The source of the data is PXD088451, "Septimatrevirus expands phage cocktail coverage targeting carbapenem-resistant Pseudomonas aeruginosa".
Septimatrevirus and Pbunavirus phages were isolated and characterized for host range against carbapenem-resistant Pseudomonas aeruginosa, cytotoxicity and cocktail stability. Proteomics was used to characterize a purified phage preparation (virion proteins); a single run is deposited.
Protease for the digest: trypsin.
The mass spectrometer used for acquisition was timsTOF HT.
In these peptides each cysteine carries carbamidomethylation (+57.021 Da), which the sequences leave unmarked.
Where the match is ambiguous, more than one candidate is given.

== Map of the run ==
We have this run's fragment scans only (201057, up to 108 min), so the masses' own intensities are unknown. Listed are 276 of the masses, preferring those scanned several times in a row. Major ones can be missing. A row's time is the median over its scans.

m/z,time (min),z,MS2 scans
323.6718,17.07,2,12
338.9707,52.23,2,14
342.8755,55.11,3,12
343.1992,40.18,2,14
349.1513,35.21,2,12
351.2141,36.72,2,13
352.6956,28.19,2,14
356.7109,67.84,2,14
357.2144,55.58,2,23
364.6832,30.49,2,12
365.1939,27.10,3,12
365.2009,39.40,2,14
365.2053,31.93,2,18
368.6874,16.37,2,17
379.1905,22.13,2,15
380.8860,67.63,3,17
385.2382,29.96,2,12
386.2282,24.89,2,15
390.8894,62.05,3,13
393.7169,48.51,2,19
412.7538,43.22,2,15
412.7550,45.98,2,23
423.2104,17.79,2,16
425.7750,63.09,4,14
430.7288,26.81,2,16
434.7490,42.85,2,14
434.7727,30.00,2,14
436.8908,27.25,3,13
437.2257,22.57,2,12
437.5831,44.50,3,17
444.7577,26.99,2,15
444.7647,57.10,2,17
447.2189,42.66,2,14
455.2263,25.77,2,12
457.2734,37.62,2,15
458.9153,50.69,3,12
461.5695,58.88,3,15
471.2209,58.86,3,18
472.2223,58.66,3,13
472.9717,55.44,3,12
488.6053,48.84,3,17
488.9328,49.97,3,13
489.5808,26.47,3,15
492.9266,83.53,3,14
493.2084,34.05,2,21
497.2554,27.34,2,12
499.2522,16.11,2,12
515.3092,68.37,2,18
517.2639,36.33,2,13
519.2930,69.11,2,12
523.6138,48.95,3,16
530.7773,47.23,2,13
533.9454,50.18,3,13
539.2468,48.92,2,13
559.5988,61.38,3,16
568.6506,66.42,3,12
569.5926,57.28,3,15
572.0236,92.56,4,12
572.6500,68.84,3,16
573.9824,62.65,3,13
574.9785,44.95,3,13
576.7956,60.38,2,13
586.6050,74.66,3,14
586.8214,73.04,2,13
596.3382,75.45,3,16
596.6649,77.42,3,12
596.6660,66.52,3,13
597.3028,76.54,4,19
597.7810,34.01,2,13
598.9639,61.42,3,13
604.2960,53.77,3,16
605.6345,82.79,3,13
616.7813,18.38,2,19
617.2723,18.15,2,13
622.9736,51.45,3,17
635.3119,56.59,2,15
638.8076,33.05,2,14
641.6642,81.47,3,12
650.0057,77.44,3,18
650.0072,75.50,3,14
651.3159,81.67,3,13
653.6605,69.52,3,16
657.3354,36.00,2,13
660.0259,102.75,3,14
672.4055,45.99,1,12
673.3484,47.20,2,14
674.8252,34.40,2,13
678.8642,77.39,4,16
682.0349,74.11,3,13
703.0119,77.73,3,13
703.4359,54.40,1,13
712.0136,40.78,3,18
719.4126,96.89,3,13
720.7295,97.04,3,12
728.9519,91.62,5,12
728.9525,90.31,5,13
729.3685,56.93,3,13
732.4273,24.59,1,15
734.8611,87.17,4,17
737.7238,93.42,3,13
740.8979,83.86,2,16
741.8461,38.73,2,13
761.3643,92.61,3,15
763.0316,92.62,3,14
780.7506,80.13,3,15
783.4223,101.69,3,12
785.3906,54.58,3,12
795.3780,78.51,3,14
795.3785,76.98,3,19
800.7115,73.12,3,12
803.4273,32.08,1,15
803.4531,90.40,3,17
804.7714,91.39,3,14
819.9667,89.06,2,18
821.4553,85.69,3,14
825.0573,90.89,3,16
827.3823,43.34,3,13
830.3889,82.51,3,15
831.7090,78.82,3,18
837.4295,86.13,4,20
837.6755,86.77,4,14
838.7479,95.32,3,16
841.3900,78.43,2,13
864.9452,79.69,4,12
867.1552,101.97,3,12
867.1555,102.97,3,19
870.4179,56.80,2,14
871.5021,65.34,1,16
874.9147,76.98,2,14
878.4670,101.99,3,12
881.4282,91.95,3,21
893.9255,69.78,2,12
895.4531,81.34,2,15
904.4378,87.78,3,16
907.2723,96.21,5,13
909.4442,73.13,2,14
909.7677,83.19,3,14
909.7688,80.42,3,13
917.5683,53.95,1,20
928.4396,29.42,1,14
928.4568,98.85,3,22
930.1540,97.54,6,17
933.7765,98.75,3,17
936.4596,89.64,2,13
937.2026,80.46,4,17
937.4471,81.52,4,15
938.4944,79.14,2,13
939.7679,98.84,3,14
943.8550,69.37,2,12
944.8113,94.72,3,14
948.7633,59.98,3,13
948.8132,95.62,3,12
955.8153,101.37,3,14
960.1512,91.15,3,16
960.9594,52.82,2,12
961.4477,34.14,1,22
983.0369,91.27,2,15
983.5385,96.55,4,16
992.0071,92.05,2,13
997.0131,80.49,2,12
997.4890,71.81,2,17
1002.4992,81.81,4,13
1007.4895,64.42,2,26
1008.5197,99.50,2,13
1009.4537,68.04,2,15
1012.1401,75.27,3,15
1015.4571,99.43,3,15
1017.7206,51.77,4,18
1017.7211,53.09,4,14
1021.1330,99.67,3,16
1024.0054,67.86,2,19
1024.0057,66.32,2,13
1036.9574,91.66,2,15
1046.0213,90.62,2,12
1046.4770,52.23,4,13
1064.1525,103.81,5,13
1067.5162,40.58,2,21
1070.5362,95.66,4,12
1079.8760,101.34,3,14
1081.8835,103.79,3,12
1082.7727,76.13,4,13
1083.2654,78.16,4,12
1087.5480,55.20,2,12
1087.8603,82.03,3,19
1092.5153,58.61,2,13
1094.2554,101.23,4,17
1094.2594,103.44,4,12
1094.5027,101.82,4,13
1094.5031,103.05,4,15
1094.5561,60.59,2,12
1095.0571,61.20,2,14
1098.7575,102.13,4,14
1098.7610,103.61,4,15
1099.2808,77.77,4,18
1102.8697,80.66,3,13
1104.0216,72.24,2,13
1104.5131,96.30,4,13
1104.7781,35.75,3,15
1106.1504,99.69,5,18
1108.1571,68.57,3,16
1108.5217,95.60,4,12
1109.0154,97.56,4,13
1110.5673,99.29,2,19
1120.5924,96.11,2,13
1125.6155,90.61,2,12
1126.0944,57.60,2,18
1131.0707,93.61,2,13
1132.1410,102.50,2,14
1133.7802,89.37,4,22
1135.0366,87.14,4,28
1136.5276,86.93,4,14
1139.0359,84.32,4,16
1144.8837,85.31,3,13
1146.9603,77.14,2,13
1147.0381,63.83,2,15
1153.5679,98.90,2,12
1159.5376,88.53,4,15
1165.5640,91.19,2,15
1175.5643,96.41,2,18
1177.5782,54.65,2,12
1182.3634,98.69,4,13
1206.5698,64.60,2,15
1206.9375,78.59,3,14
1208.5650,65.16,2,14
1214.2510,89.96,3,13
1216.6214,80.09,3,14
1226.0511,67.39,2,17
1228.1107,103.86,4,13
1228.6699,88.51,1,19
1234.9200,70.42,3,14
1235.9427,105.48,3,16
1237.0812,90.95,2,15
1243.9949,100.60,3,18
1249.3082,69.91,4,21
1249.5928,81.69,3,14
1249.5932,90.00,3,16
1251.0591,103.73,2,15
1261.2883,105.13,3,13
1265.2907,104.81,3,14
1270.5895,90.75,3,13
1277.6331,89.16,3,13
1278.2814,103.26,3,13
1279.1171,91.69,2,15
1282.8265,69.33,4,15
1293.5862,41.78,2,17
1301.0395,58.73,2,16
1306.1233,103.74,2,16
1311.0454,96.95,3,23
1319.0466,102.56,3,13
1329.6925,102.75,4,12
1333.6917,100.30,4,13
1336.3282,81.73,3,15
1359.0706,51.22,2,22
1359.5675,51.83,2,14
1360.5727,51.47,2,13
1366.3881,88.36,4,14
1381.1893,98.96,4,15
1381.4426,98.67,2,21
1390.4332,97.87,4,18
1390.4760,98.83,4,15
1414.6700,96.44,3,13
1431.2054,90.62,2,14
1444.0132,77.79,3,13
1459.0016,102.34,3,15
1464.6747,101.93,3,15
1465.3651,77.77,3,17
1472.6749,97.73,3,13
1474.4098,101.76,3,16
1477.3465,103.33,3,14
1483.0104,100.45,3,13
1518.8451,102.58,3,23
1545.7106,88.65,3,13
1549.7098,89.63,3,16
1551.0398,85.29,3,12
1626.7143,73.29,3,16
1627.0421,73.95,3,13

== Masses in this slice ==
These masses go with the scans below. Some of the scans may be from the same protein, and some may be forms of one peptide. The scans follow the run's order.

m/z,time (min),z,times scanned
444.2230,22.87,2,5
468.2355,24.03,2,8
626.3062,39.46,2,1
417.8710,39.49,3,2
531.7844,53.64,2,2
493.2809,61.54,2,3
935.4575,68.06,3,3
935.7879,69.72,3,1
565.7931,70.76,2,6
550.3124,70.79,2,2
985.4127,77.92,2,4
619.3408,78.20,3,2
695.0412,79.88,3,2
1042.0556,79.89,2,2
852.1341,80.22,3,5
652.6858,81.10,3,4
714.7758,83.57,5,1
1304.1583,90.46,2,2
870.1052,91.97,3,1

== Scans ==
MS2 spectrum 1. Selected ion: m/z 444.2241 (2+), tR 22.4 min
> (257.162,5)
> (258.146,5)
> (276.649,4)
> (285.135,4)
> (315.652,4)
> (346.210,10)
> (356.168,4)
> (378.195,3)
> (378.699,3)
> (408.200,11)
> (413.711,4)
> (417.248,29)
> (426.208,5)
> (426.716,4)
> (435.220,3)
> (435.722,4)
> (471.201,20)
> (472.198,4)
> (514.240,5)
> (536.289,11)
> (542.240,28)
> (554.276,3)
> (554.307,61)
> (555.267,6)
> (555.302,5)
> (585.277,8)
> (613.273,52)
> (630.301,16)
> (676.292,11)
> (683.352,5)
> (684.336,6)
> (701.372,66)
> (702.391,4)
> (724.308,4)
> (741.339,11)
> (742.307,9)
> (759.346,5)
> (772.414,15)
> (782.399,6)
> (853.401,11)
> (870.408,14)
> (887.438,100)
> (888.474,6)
Possible sequences:
#1 DAFHAAQK (99%)
Explained peaks: 257.162 [y2-H2O] | 258.146 [y2-NH3] | 285.135 [internal FH] | 346.210 [y3] | 378.195 [y7-NH3++] | 408.200 [internal HAAQ] | 417.248 [y4] | 435.220 [precursor-H2O++] | 435.722 [precursor-H2O++ iso1] | 471.201 [b4] | 514.240 [a5] | 542.240 [b5] | 554.307 [y5] | 585.277 [a6] | 613.273 [b6] | 701.372 [y6] | 724.308 [b7-NH3] | 741.339 [b7] | 772.414 [y7] | 887.438 [precursor]

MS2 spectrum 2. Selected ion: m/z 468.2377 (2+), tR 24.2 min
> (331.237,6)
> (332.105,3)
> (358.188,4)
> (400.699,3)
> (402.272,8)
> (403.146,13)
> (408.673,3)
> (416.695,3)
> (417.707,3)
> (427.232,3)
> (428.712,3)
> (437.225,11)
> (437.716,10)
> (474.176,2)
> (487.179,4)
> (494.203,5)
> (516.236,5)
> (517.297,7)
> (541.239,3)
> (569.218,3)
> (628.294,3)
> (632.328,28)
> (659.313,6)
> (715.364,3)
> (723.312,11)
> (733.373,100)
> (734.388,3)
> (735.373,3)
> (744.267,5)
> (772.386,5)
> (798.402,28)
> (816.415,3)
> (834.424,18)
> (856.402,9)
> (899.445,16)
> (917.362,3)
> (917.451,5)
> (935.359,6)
Possible sequences:
#1 TTTDDAIAK (99%)
Explained peaks: 331.237 [y3] | 358.188 [y7-H2O++] | 402.272 [y4] | 403.146 [internal TDDA] | 417.707 [y8++] | 517.297 [y5] | 632.328 [y6] | 715.364 [y7-H2O] | 733.373 [y7] | 816.415 [y8-H2O] | 834.424 [y8]

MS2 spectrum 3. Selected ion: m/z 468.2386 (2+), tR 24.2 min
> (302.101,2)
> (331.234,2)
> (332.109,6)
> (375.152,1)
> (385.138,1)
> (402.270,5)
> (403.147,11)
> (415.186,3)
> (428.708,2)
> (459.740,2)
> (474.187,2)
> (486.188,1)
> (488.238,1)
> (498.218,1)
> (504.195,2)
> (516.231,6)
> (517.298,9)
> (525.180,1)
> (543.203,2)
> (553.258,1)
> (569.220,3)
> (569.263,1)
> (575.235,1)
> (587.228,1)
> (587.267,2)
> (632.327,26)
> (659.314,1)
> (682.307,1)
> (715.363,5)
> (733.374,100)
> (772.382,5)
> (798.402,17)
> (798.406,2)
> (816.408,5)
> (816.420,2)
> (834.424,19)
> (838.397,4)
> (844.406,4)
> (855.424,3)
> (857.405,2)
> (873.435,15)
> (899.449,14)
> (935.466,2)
The same precursor as scan 2 and at about the same time. The peaks in common include scan 2's y3, y4, y5, y6, y7 and y8.
Possible sequences:
#1 TTTDDAIAK (99%)
Explained peaks: 302.101 [internal DDA] | 331.234 [y3] | 332.109 [internal TDD] | 402.270 [y4] | 403.147 [internal TDDA] | 415.186 [internal DDAI] | 517.298 [y5] | 587.228 [b6-H2O] | 632.327 [y6] | 715.363 [y7-H2O] | 733.374 [y7] | 816.408 [y8-H2O] | 834.424 [y8] | 935.466 [precursor]

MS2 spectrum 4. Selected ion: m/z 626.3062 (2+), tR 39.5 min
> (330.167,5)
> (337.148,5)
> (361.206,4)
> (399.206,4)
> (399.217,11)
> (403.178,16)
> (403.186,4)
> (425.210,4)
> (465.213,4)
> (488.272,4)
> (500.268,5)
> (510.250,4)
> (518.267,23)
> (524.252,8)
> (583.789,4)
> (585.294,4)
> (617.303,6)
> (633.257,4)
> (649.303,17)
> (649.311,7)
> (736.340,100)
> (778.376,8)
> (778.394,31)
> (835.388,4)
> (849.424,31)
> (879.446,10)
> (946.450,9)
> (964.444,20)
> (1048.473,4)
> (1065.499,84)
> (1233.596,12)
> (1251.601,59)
Possible sequences:
#1 SVTDLSSYSHR (99%)
Explained peaks: 330.167 [internal TDL] | 399.206 [y3] | 403.186 [b4] | 425.210 [y7++] | 524.252 [y9-H2O++] | 585.294 [b6-H2O] | 617.303 [precursor-H2O++] | 649.303 [y5] | 736.340 [y6] | 835.388 [b8-H2O] | 849.424 [y7] | 946.450 [y8-H2O] | 964.444 [y8] | 1048.473 [y9-NH3] | 1065.499 [y9] | 1251.601 [precursor]

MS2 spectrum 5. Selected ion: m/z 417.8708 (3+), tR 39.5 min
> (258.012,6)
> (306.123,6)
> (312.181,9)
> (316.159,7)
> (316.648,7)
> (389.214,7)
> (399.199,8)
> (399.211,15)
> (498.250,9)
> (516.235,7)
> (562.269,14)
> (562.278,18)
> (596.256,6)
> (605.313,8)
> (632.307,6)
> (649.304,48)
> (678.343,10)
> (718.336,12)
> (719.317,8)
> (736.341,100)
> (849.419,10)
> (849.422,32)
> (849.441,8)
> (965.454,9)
Same neutral mass as scan 4, at another charge and at about the same time. The peaks in common include that scan's y3, y5, y6 and y7.
Possible sequences:
#1 SVTDLSSYSHR (99%)
Explained peaks: 312.181 [y2] | 316.648 [y5-NH3++] | 399.211 [y3] | 498.250 [b5-H2O] | 562.269 [y4] | 649.304 [y5] | 718.336 [y6-H2O] | 719.317 [y6-NH3] | 736.341 [y6] | 849.422 [y7]

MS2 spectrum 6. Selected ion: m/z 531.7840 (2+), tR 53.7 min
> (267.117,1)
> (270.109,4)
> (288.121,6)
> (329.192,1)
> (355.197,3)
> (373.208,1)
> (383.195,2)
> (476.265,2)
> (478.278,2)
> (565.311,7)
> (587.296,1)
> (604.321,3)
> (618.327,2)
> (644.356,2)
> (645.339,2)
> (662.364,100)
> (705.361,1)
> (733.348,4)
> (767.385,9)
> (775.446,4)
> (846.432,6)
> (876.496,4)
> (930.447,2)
Possible sequences:
#1 ADTLPSGFVR (99%)
Explained peaks: 270.109 [b3-H2O] | 288.121 [b3] | 355.197 [internal LPSG] | 383.195 [b4-H2O] | 478.278 [y4] | 565.311 [y5] | 644.356 [y6-H2O] | 645.339 [y6-NH3] | 662.364 [y6] | 775.446 [y7] | 876.496 [y8]

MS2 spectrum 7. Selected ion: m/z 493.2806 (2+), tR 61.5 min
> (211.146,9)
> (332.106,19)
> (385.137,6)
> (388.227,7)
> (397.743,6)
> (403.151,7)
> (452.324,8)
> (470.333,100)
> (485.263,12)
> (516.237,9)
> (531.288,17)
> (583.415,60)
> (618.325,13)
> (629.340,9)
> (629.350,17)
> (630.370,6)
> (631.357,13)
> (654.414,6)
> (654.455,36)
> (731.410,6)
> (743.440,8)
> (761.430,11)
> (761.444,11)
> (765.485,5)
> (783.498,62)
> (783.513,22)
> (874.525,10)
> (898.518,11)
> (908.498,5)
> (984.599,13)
Possible sequences:
#1 SDEALPLLK (99%)
Explained peaks: 211.146 [internal LP] | 332.106 [b3] | 385.137 [b4-H2O] | 403.151 [b4] | 452.324 [y4-H2O] | 470.333 [y4] | 516.237 [b5] | 583.415 [y5] | 654.455 [y6] | 765.485 [y7-H2O] | 783.498 [y7] | 898.518 [y8]

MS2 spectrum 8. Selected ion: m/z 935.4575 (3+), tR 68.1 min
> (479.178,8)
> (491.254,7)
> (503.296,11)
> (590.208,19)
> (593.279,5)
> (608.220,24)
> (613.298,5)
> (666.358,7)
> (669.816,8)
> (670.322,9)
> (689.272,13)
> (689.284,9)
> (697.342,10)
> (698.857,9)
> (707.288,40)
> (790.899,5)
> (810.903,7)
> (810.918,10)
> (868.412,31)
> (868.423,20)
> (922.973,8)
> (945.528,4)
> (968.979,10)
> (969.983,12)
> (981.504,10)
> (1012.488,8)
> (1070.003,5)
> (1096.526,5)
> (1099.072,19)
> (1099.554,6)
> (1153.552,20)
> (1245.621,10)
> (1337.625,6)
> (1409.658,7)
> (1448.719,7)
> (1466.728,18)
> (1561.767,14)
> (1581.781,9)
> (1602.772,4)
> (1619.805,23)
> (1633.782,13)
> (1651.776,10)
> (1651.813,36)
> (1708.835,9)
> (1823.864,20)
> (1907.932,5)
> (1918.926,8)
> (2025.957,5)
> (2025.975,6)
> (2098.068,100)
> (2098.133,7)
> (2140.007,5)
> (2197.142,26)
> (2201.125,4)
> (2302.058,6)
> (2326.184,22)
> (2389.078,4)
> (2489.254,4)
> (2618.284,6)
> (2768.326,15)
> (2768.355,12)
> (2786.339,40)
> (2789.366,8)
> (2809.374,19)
Possible sequences:
#1 EGEYEVPRPQPLANAGDISDYSLQR (99%)
Explained peaks: 479.178 [b4] | 491.254 [y8++] | 503.296 [y4] | 590.208 [b5-H2O] | 593.279 [b10++] | 608.220 [b5] | 666.358 [y5] | 669.816 [y12++] | 670.322 [y12++ iso1] | 689.272 [b6-H2O] | 707.288 [b6] | 790.899 [b14++] | 868.412 [y7] | 922.973 [y17++] | 968.979 [b18++] | 981.504 [y8] | 1012.488 [b19++] | 1070.003 [b20++] | 1096.526 [y9] | 1099.072 [y20++] | 1153.552 [y10] | 1409.658 [y13] | 1448.719 [b13-H2O] | 1466.728 [b13] | 1602.772 [y15-NH3] | 1619.805 [y15] | 1633.782 [b15-H2O] | 1651.813 [b15] | 1708.835 [b16] | 1823.864 [b17] | 1918.926 [b18-H2O] | 2098.068 [y19] | 2197.142 [y20] | 2302.058 [b21] | 2326.184 [y21] | 2389.078 [b22] | 2489.254 [y22] | 2618.284 [y23]

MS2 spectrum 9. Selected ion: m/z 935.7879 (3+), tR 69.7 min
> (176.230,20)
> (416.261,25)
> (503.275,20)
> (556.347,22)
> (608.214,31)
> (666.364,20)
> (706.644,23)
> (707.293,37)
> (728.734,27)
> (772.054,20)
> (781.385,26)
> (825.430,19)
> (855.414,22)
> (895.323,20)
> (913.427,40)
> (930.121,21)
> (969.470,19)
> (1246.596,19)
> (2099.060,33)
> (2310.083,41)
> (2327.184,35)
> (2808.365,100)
Compared with scan 8, the neutral mass is about 0.99 Da heavier. Shared peaks include that scan's b5, b6 and y5. Shifted by that mass, divided by the ion's charge: scan 8's b18++ to 969.470, y19 to 2099.060, y21 to 2327.184.
Possible sequences:
#1 EGEYEVPRPQPLAN(deam)AGDISDYSLQR (55%)
#2 EGEYEVPR(cit)PQPLANAGDISDYSLQR (20%)
#3 EGEYEVPRPQ(deam)PLANAGDISDYSLQR (5%)
Explained peaks, taking the likeliest candidate: 416.261 [y3] | 608.214 [b5] | 666.364 [y5] | 707.293 [b6] | 781.385 [y6] | 855.414 [b16++] | 930.121 [precursor-NH3+++] | 969.470 [b18++] | 2099.060 [y19] | 2327.184 [y21]

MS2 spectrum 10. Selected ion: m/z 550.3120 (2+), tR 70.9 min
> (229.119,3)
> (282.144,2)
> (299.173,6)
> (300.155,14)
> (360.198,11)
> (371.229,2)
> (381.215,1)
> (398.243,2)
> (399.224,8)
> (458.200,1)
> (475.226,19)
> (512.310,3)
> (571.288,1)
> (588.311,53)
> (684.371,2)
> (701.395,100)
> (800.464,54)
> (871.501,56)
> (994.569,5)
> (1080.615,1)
Possible sequences:
#1 EVAVLDAVQR (65%)
#2 EVAVDLAVQR (10%)
Explained peaks, taking the likeliest candidate: 229.119 [b2] | 282.144 [b3-H2O] | 300.155 [b3] | 371.229 [a4] | 381.215 [b4-H2O] | 399.224 [b4] | 512.310 [b5] | 571.288 [y5-NH3] | 588.311 [y5] | 684.371 [y6-NH3] | 701.395 [y6] | 800.464 [y7] | 871.501 [y8]
Probably co-isolated: NLAVLLDANR [z=2] - 299.173 [b3] | 360.198 [y3] | 398.243 [b4] | 475.226 [y4]

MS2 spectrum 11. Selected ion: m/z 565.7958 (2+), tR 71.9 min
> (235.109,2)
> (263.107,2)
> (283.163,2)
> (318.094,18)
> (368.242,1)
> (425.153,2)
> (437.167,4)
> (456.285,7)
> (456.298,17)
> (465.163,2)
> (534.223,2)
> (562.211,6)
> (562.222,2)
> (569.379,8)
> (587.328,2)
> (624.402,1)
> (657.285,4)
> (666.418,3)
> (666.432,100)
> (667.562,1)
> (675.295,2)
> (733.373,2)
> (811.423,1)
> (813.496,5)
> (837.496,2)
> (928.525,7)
Possible sequences:
#1 SDDFPLPALR (99%)
Explained peaks: 318.094 [b3] | 437.167 [a4] | 456.298 [y4] | 465.163 [b4] | 534.223 [a5] | 562.211 [b5] | 569.379 [y5] | 657.285 [b6-H2O] | 666.432 [y6] | 675.295 [b6] | 813.496 [y7] | 928.525 [y8]

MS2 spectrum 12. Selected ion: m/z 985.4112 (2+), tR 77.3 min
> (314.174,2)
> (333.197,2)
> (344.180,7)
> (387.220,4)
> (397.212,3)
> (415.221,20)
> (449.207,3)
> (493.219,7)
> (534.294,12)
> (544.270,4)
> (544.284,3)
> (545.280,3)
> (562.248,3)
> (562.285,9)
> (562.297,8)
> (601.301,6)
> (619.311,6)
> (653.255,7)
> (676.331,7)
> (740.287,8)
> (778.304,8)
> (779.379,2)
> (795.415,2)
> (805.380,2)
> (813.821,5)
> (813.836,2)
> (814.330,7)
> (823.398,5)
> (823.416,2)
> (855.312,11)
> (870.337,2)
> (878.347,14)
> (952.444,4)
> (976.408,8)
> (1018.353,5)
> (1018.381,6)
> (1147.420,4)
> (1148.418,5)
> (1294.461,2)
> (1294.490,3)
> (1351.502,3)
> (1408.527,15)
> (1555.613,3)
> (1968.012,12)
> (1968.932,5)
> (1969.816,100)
Possible sequences:
#1 TLEAFGGFEYDSCCWK (99%)
Explained peaks: 314.174 [internal LEA] | 333.197 [y2] | 344.180 [b3] | 397.212 [b4-H2O] | 415.221 [b4] | 493.219 [y3] | 534.294 [a5] | 544.270 [b5-H2O] | 562.285 [b5] | 601.301 [b6-H2O] | 619.311 [b6] | 653.255 [y4] | 676.331 [b7] | 740.287 [y5] | 778.304 [y12++] | 805.380 [b8-H2O] | 813.821 [y13++] | 823.398 [b8] | 855.312 [y6] | 878.347 [y14++] | 952.444 [b9] | 976.408 [precursor-H2O++] | 1018.381 [y7] | 1147.420 [y8] | 1148.418 [y8 iso1] | 1294.490 [y9] | 1351.502 [y10] | 1408.527 [y11] | 1555.613 [y12] | 1969.816 [precursor]

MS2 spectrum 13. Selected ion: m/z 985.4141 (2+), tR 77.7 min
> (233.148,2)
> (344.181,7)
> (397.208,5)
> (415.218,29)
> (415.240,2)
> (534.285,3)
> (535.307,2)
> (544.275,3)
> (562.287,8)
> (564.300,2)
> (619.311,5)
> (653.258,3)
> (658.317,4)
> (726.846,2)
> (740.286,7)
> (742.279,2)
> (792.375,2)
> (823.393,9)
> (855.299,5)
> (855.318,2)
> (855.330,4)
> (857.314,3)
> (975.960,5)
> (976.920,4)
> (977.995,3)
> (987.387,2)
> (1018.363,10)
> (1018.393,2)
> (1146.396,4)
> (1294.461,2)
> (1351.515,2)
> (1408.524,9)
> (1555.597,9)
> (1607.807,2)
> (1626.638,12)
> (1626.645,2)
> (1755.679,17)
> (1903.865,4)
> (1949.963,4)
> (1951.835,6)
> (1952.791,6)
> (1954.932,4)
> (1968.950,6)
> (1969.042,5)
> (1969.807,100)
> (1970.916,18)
Same precursor as scan 12 and at about the same time. The peaks in common include that scan's b8, y4, y5, y6, y7, y10, y11 and y12.
Possible sequences:
#1 TLEAFGGFEYDSCCWK (99%)
Explained peaks: 344.181 [b3] | 397.208 [b4-H2O] | 415.218 [b4] | 544.275 [b5-H2O] | 562.287 [b5] | 619.311 [b6] | 653.258 [y4] | 658.317 [b7-H2O] | 740.286 [y5] | 823.393 [b8] | 855.318 [y6] | 1018.363 [y7] | 1351.515 [y10] | 1408.524 [y11] | 1555.597 [y12] | 1626.638 [y13] | 1755.679 [y14] | 1969.807 [precursor]

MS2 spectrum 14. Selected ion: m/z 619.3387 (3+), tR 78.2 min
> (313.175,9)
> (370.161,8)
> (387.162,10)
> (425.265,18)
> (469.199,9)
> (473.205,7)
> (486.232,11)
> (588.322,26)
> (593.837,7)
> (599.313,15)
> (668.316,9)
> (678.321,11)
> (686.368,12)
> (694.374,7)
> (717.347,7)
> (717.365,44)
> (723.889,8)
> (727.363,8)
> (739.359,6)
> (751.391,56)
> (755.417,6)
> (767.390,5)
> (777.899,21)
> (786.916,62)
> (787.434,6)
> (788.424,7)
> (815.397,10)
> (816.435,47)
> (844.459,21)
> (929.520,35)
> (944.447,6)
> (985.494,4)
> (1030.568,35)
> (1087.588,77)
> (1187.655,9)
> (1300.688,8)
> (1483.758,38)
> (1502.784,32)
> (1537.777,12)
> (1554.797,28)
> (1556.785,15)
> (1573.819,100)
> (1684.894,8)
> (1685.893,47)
Possible sequences:
#1 GIIAGGSNVGTLVEYLHR (99%)
Explained peaks: 425.265 [y3] | 588.322 [y4] | 593.837 [y10++] | 694.374 [y12++] | 717.365 [y5] | 751.391 [y14++] | 777.899 [y15-H2O++] | 786.916 [y15++] | 816.435 [y6] | 929.520 [y7] | 1030.568 [y8] | 1087.588 [y9] | 1300.688 [y11] | 1483.758 [y14-H2O] | 1554.797 [y15-H2O] | 1685.893 [y16]

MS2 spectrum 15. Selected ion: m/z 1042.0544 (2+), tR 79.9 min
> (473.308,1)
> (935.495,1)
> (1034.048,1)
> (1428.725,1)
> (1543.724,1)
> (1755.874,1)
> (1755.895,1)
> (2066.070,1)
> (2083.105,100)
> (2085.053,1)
Possible sequences:
#1 TIILVDAMGQHSGTWGGVLK (60%)
Explained peaks: 473.308 [y5] | 1428.725 [y14] | 1543.724 [y15] | 1755.895 [y17] | 2083.105 [precursor]

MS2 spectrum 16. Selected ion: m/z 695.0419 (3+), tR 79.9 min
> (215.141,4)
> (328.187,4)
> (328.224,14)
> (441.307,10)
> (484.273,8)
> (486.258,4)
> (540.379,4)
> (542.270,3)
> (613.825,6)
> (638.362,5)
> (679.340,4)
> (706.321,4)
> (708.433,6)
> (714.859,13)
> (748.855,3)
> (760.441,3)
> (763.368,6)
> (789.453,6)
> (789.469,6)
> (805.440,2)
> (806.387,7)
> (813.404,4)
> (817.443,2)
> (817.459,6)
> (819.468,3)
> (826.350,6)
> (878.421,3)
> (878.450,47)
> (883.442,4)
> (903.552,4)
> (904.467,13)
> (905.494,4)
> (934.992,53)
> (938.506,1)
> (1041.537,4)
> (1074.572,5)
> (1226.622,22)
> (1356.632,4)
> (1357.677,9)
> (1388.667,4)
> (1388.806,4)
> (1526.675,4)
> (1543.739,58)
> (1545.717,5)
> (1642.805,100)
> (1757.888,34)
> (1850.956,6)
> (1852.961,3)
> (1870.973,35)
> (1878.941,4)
Possible sequences:
#1 TIILVDAMGQHSGTWGGVLK (99%)
Explained peaks: 215.141 [b2] | 328.187 [internal LVD] | 328.224 [b3] | 441.307 [b4] | 540.379 [b5] | 613.825 [y12++] | 679.340 [y13++] | 708.433 [b7-H2O] | 714.859 [y14++] | 760.441 [y7] | 763.368 [y15-H2O++] | 813.404 [y16-NH3++] | 817.459 [y8] | 878.450 [y17++] | 934.992 [y18++] | 1226.622 [y12] | 1357.677 [y13] | 1543.739 [y15] | 1642.805 [y16] | 1850.956 [y18-H2O]

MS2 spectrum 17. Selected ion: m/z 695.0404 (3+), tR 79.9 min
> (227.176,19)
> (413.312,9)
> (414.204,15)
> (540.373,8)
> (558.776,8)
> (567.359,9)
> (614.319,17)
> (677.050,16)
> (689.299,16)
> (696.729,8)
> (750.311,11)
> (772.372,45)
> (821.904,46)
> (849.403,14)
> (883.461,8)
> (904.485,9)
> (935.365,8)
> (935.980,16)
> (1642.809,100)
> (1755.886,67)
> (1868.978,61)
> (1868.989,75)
Possible sequences:
#1 TIILVDAMGQHSGTWGGVLK (90%)
Explained peaks: 227.176 [internal II] | 540.373 [b5] | 772.372 [y15++] | 821.904 [y16++] | 904.485 [y9] | 1642.809 [y16] | 1755.886 [y17] | 1868.978 [y18]

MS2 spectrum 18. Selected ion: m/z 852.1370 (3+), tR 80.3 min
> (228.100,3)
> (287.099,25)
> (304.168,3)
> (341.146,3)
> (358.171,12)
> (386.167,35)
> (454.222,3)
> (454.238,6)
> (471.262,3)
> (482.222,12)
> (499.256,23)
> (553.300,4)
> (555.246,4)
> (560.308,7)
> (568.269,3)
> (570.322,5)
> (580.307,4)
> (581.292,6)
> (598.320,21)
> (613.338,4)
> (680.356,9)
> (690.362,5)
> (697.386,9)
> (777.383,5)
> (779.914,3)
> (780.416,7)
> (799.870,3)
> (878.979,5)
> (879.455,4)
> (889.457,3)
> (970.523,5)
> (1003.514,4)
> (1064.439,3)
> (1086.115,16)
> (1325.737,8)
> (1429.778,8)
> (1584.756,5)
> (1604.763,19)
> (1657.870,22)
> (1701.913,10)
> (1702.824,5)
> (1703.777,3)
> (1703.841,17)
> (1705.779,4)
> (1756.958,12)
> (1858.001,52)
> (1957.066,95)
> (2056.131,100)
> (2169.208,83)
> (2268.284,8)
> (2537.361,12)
Possible sequences:
#1 DGNVLVVTVVERPSISSIEIEGNK (90%)
Explained peaks: 287.099 [b3] | 358.171 [a4] | 386.167 [b4] | 482.222 [b5-NH3] | 499.256 [b5] | 560.308 [y5] | 570.322 [a6] | 580.307 [b6-H2O] | 581.292 [b6-NH3] | 598.320 [b6] | 680.356 [b7-NH3] | 697.386 [b7] | 779.914 [y14++] | 780.416 [b8-H2O] | 878.979 [y16++] | 889.457 [y8] | 970.523 [y18-NH3++] | 1429.778 [y13] | 1657.870 [y15] | 1756.958 [y16] | 1858.001 [y17] | 1957.066 [y18] | 2056.131 [y19] | 2169.208 [y20] | 2268.284 [y21]

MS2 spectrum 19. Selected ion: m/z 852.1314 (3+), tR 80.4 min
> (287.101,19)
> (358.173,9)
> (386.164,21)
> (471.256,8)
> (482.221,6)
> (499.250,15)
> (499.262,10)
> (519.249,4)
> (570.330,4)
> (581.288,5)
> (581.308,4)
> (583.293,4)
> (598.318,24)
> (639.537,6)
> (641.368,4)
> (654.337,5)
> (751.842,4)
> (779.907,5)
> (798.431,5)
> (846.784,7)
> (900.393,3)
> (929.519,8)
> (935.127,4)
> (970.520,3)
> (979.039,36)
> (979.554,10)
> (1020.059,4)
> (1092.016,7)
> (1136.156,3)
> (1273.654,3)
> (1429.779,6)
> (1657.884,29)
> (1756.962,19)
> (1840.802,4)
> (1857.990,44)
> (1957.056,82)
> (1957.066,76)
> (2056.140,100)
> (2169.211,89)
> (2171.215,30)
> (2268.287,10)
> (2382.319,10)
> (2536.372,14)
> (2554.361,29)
Same precursor as scan 18 and at about the same time. Recurring here: scan 18's y14++, y15, y16, y17, y18, y19, y20 and y21.
Possible sequences:
#1 DGNVLVVTVVERPSISSIEIEGNK (90%)
Explained peaks: 287.101 [b3] | 358.173 [a4] | 386.164 [b4] | 471.256 [a5] | 482.221 [b5-NH3] | 499.250 [b5] | 581.288 [b6-NH3] | 598.318 [b6] | 641.368 [b12++] | 779.907 [y14++] | 798.431 [b8] | 970.520 [y18-NH3++] | 979.039 [y18++] | 979.554 [b10-NH3] | 1020.059 [y19-NH3++] | 1273.654 [y12] | 1429.779 [y13] | 1657.884 [y15] | 1756.962 [y16] | 1857.990 [y17] | 1957.056 [y18] | 2056.140 [y19] | 2169.211 [y20] | 2268.287 [y21] | 2382.319 [y22] | 2554.361 [precursor]

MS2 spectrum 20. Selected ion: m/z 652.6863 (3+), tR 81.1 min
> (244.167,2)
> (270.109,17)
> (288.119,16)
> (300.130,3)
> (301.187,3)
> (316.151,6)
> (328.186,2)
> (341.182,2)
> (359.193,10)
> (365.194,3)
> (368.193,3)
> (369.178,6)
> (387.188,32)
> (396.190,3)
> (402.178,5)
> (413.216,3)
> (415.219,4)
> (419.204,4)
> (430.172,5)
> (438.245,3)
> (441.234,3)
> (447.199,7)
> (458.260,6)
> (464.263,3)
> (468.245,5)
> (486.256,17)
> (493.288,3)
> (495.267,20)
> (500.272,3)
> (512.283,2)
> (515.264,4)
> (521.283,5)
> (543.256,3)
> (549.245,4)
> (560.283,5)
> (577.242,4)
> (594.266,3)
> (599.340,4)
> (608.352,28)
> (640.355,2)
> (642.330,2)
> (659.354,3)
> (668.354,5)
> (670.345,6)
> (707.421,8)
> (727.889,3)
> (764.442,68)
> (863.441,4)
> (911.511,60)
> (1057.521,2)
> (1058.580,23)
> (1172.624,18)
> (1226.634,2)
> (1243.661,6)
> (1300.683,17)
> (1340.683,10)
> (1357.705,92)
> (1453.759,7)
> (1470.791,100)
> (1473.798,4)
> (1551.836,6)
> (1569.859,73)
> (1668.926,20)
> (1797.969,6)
Possible sequences: no confident match

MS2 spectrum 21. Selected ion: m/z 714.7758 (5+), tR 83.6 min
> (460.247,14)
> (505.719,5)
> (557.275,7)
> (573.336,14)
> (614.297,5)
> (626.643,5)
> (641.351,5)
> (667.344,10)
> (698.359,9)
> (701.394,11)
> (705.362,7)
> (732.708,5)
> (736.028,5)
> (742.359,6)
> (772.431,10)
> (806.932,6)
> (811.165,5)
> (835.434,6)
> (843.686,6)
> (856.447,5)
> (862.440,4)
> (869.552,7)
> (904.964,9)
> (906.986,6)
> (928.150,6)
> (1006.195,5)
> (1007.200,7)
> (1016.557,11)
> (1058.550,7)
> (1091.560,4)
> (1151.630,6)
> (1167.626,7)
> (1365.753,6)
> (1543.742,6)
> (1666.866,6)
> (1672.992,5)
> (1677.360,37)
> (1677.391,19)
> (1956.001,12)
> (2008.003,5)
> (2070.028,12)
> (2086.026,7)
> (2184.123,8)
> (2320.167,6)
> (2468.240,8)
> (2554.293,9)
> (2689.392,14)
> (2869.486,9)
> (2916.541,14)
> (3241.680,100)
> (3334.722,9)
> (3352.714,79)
Possible sequences:
#1 TVQPETPKPGLTHIDFPSEQTHLMLAQLGIDR (90%)
Explained peaks: 460.247 [y4] | 573.336 [y5] | 701.394 [y6] | 772.431 [y7] | 856.447 [y15++] | 904.964 [y16++] | 1016.557 [y9] | 1956.001 [y17] | 2184.123 [y19] | 2554.293 [b23] | 2689.392 [y24] | 2869.486 [b26] | 3241.680 [y29] | 3352.714 [y30-NH3]

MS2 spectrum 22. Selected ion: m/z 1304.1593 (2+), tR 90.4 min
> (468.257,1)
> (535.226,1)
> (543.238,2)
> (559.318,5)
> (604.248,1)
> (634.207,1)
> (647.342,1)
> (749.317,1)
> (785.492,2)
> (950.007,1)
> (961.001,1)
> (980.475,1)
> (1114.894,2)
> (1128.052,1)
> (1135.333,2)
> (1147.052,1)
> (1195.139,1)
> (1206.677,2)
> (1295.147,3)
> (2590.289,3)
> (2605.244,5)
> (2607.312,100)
Possible sequences:
#1 QSMSTDVSDFVAANQQILIANGLGK (60%)
Explained peaks: 535.226 [b5] | 559.318 [y6] | 749.317 [b7] | 785.492 [y8] | 1295.147 [precursor-H2O++] | 2607.312 [precursor]

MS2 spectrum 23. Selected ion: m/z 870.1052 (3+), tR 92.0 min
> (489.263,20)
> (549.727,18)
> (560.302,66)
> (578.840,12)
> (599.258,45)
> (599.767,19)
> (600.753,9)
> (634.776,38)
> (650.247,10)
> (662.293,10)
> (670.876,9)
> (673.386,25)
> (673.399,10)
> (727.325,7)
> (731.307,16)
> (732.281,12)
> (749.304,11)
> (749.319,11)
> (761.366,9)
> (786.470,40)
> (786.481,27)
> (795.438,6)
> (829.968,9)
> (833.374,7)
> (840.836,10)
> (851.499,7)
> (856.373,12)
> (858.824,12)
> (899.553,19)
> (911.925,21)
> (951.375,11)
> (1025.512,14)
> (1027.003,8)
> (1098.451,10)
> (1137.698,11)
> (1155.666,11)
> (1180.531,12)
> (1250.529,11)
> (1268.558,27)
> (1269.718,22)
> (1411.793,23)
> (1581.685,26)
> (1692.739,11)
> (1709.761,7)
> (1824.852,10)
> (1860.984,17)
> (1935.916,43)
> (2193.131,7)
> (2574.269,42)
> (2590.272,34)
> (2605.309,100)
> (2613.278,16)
Possible sequences:
#1 QSMSTDVSDFVAANQQILIAN(deam)GLGK (90%)
Explained peaks: 489.263 [y5] | 560.302 [y6] | 650.247 [b6] | 670.876 [y13++] | 673.386 [y7] | 731.307 [b7-H2O] | 732.281 [b7-NH3] | 749.319 [b7] | 786.470 [y8] | 899.553 [y9] | 951.375 [b9] | 1098.451 [b10] | 1155.666 [y11] | 1250.529 [b12-H2O] | 1268.558 [b12] | 1269.718 [y12] | 1411.793 [y14] | 1581.685 [b15] | 1692.739 [b16-NH3] | 1709.761 [b16] | 1935.916 [b18]

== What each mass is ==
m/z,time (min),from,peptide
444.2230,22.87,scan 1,DAFHAAQK
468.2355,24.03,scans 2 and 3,TTTDDAIAK
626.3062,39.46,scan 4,SVTDLSSYSHR
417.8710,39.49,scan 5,SVTDLSSYSHR
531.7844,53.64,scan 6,ADTLPSGFVR
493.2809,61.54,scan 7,SDEALPLLK
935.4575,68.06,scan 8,EGEYEVPRPQPLANAGDISDYSLQR
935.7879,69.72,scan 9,EGEYEVPRPQPLAN(deam)AGDISDYSLQR (site uncertain)
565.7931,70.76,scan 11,SDDFPLPALR
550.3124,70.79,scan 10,EVAVLDAVQR (uncertain)
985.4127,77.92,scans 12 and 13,TLEAFGGFEYDSCCWK
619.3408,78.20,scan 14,GIIAGGSNVGTLVEYLHR
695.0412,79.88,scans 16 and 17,TIILVDAMGQHSGTWGGVLK
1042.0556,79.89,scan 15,TIILVDAMGQHSGTWGGVLK (uncertain)
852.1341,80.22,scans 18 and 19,DGNVLVVTVVERPSISSIEIEGNK
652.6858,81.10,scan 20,unknown
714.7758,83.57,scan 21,TVQPETPKPGLTHIDFPSEQTHLMLAQLGIDR
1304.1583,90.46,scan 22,QSMSTDVSDFVAANQQILIANGLGK (uncertain)
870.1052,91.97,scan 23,QSMSTDVSDFVAANQQILIAN(deam)GLGK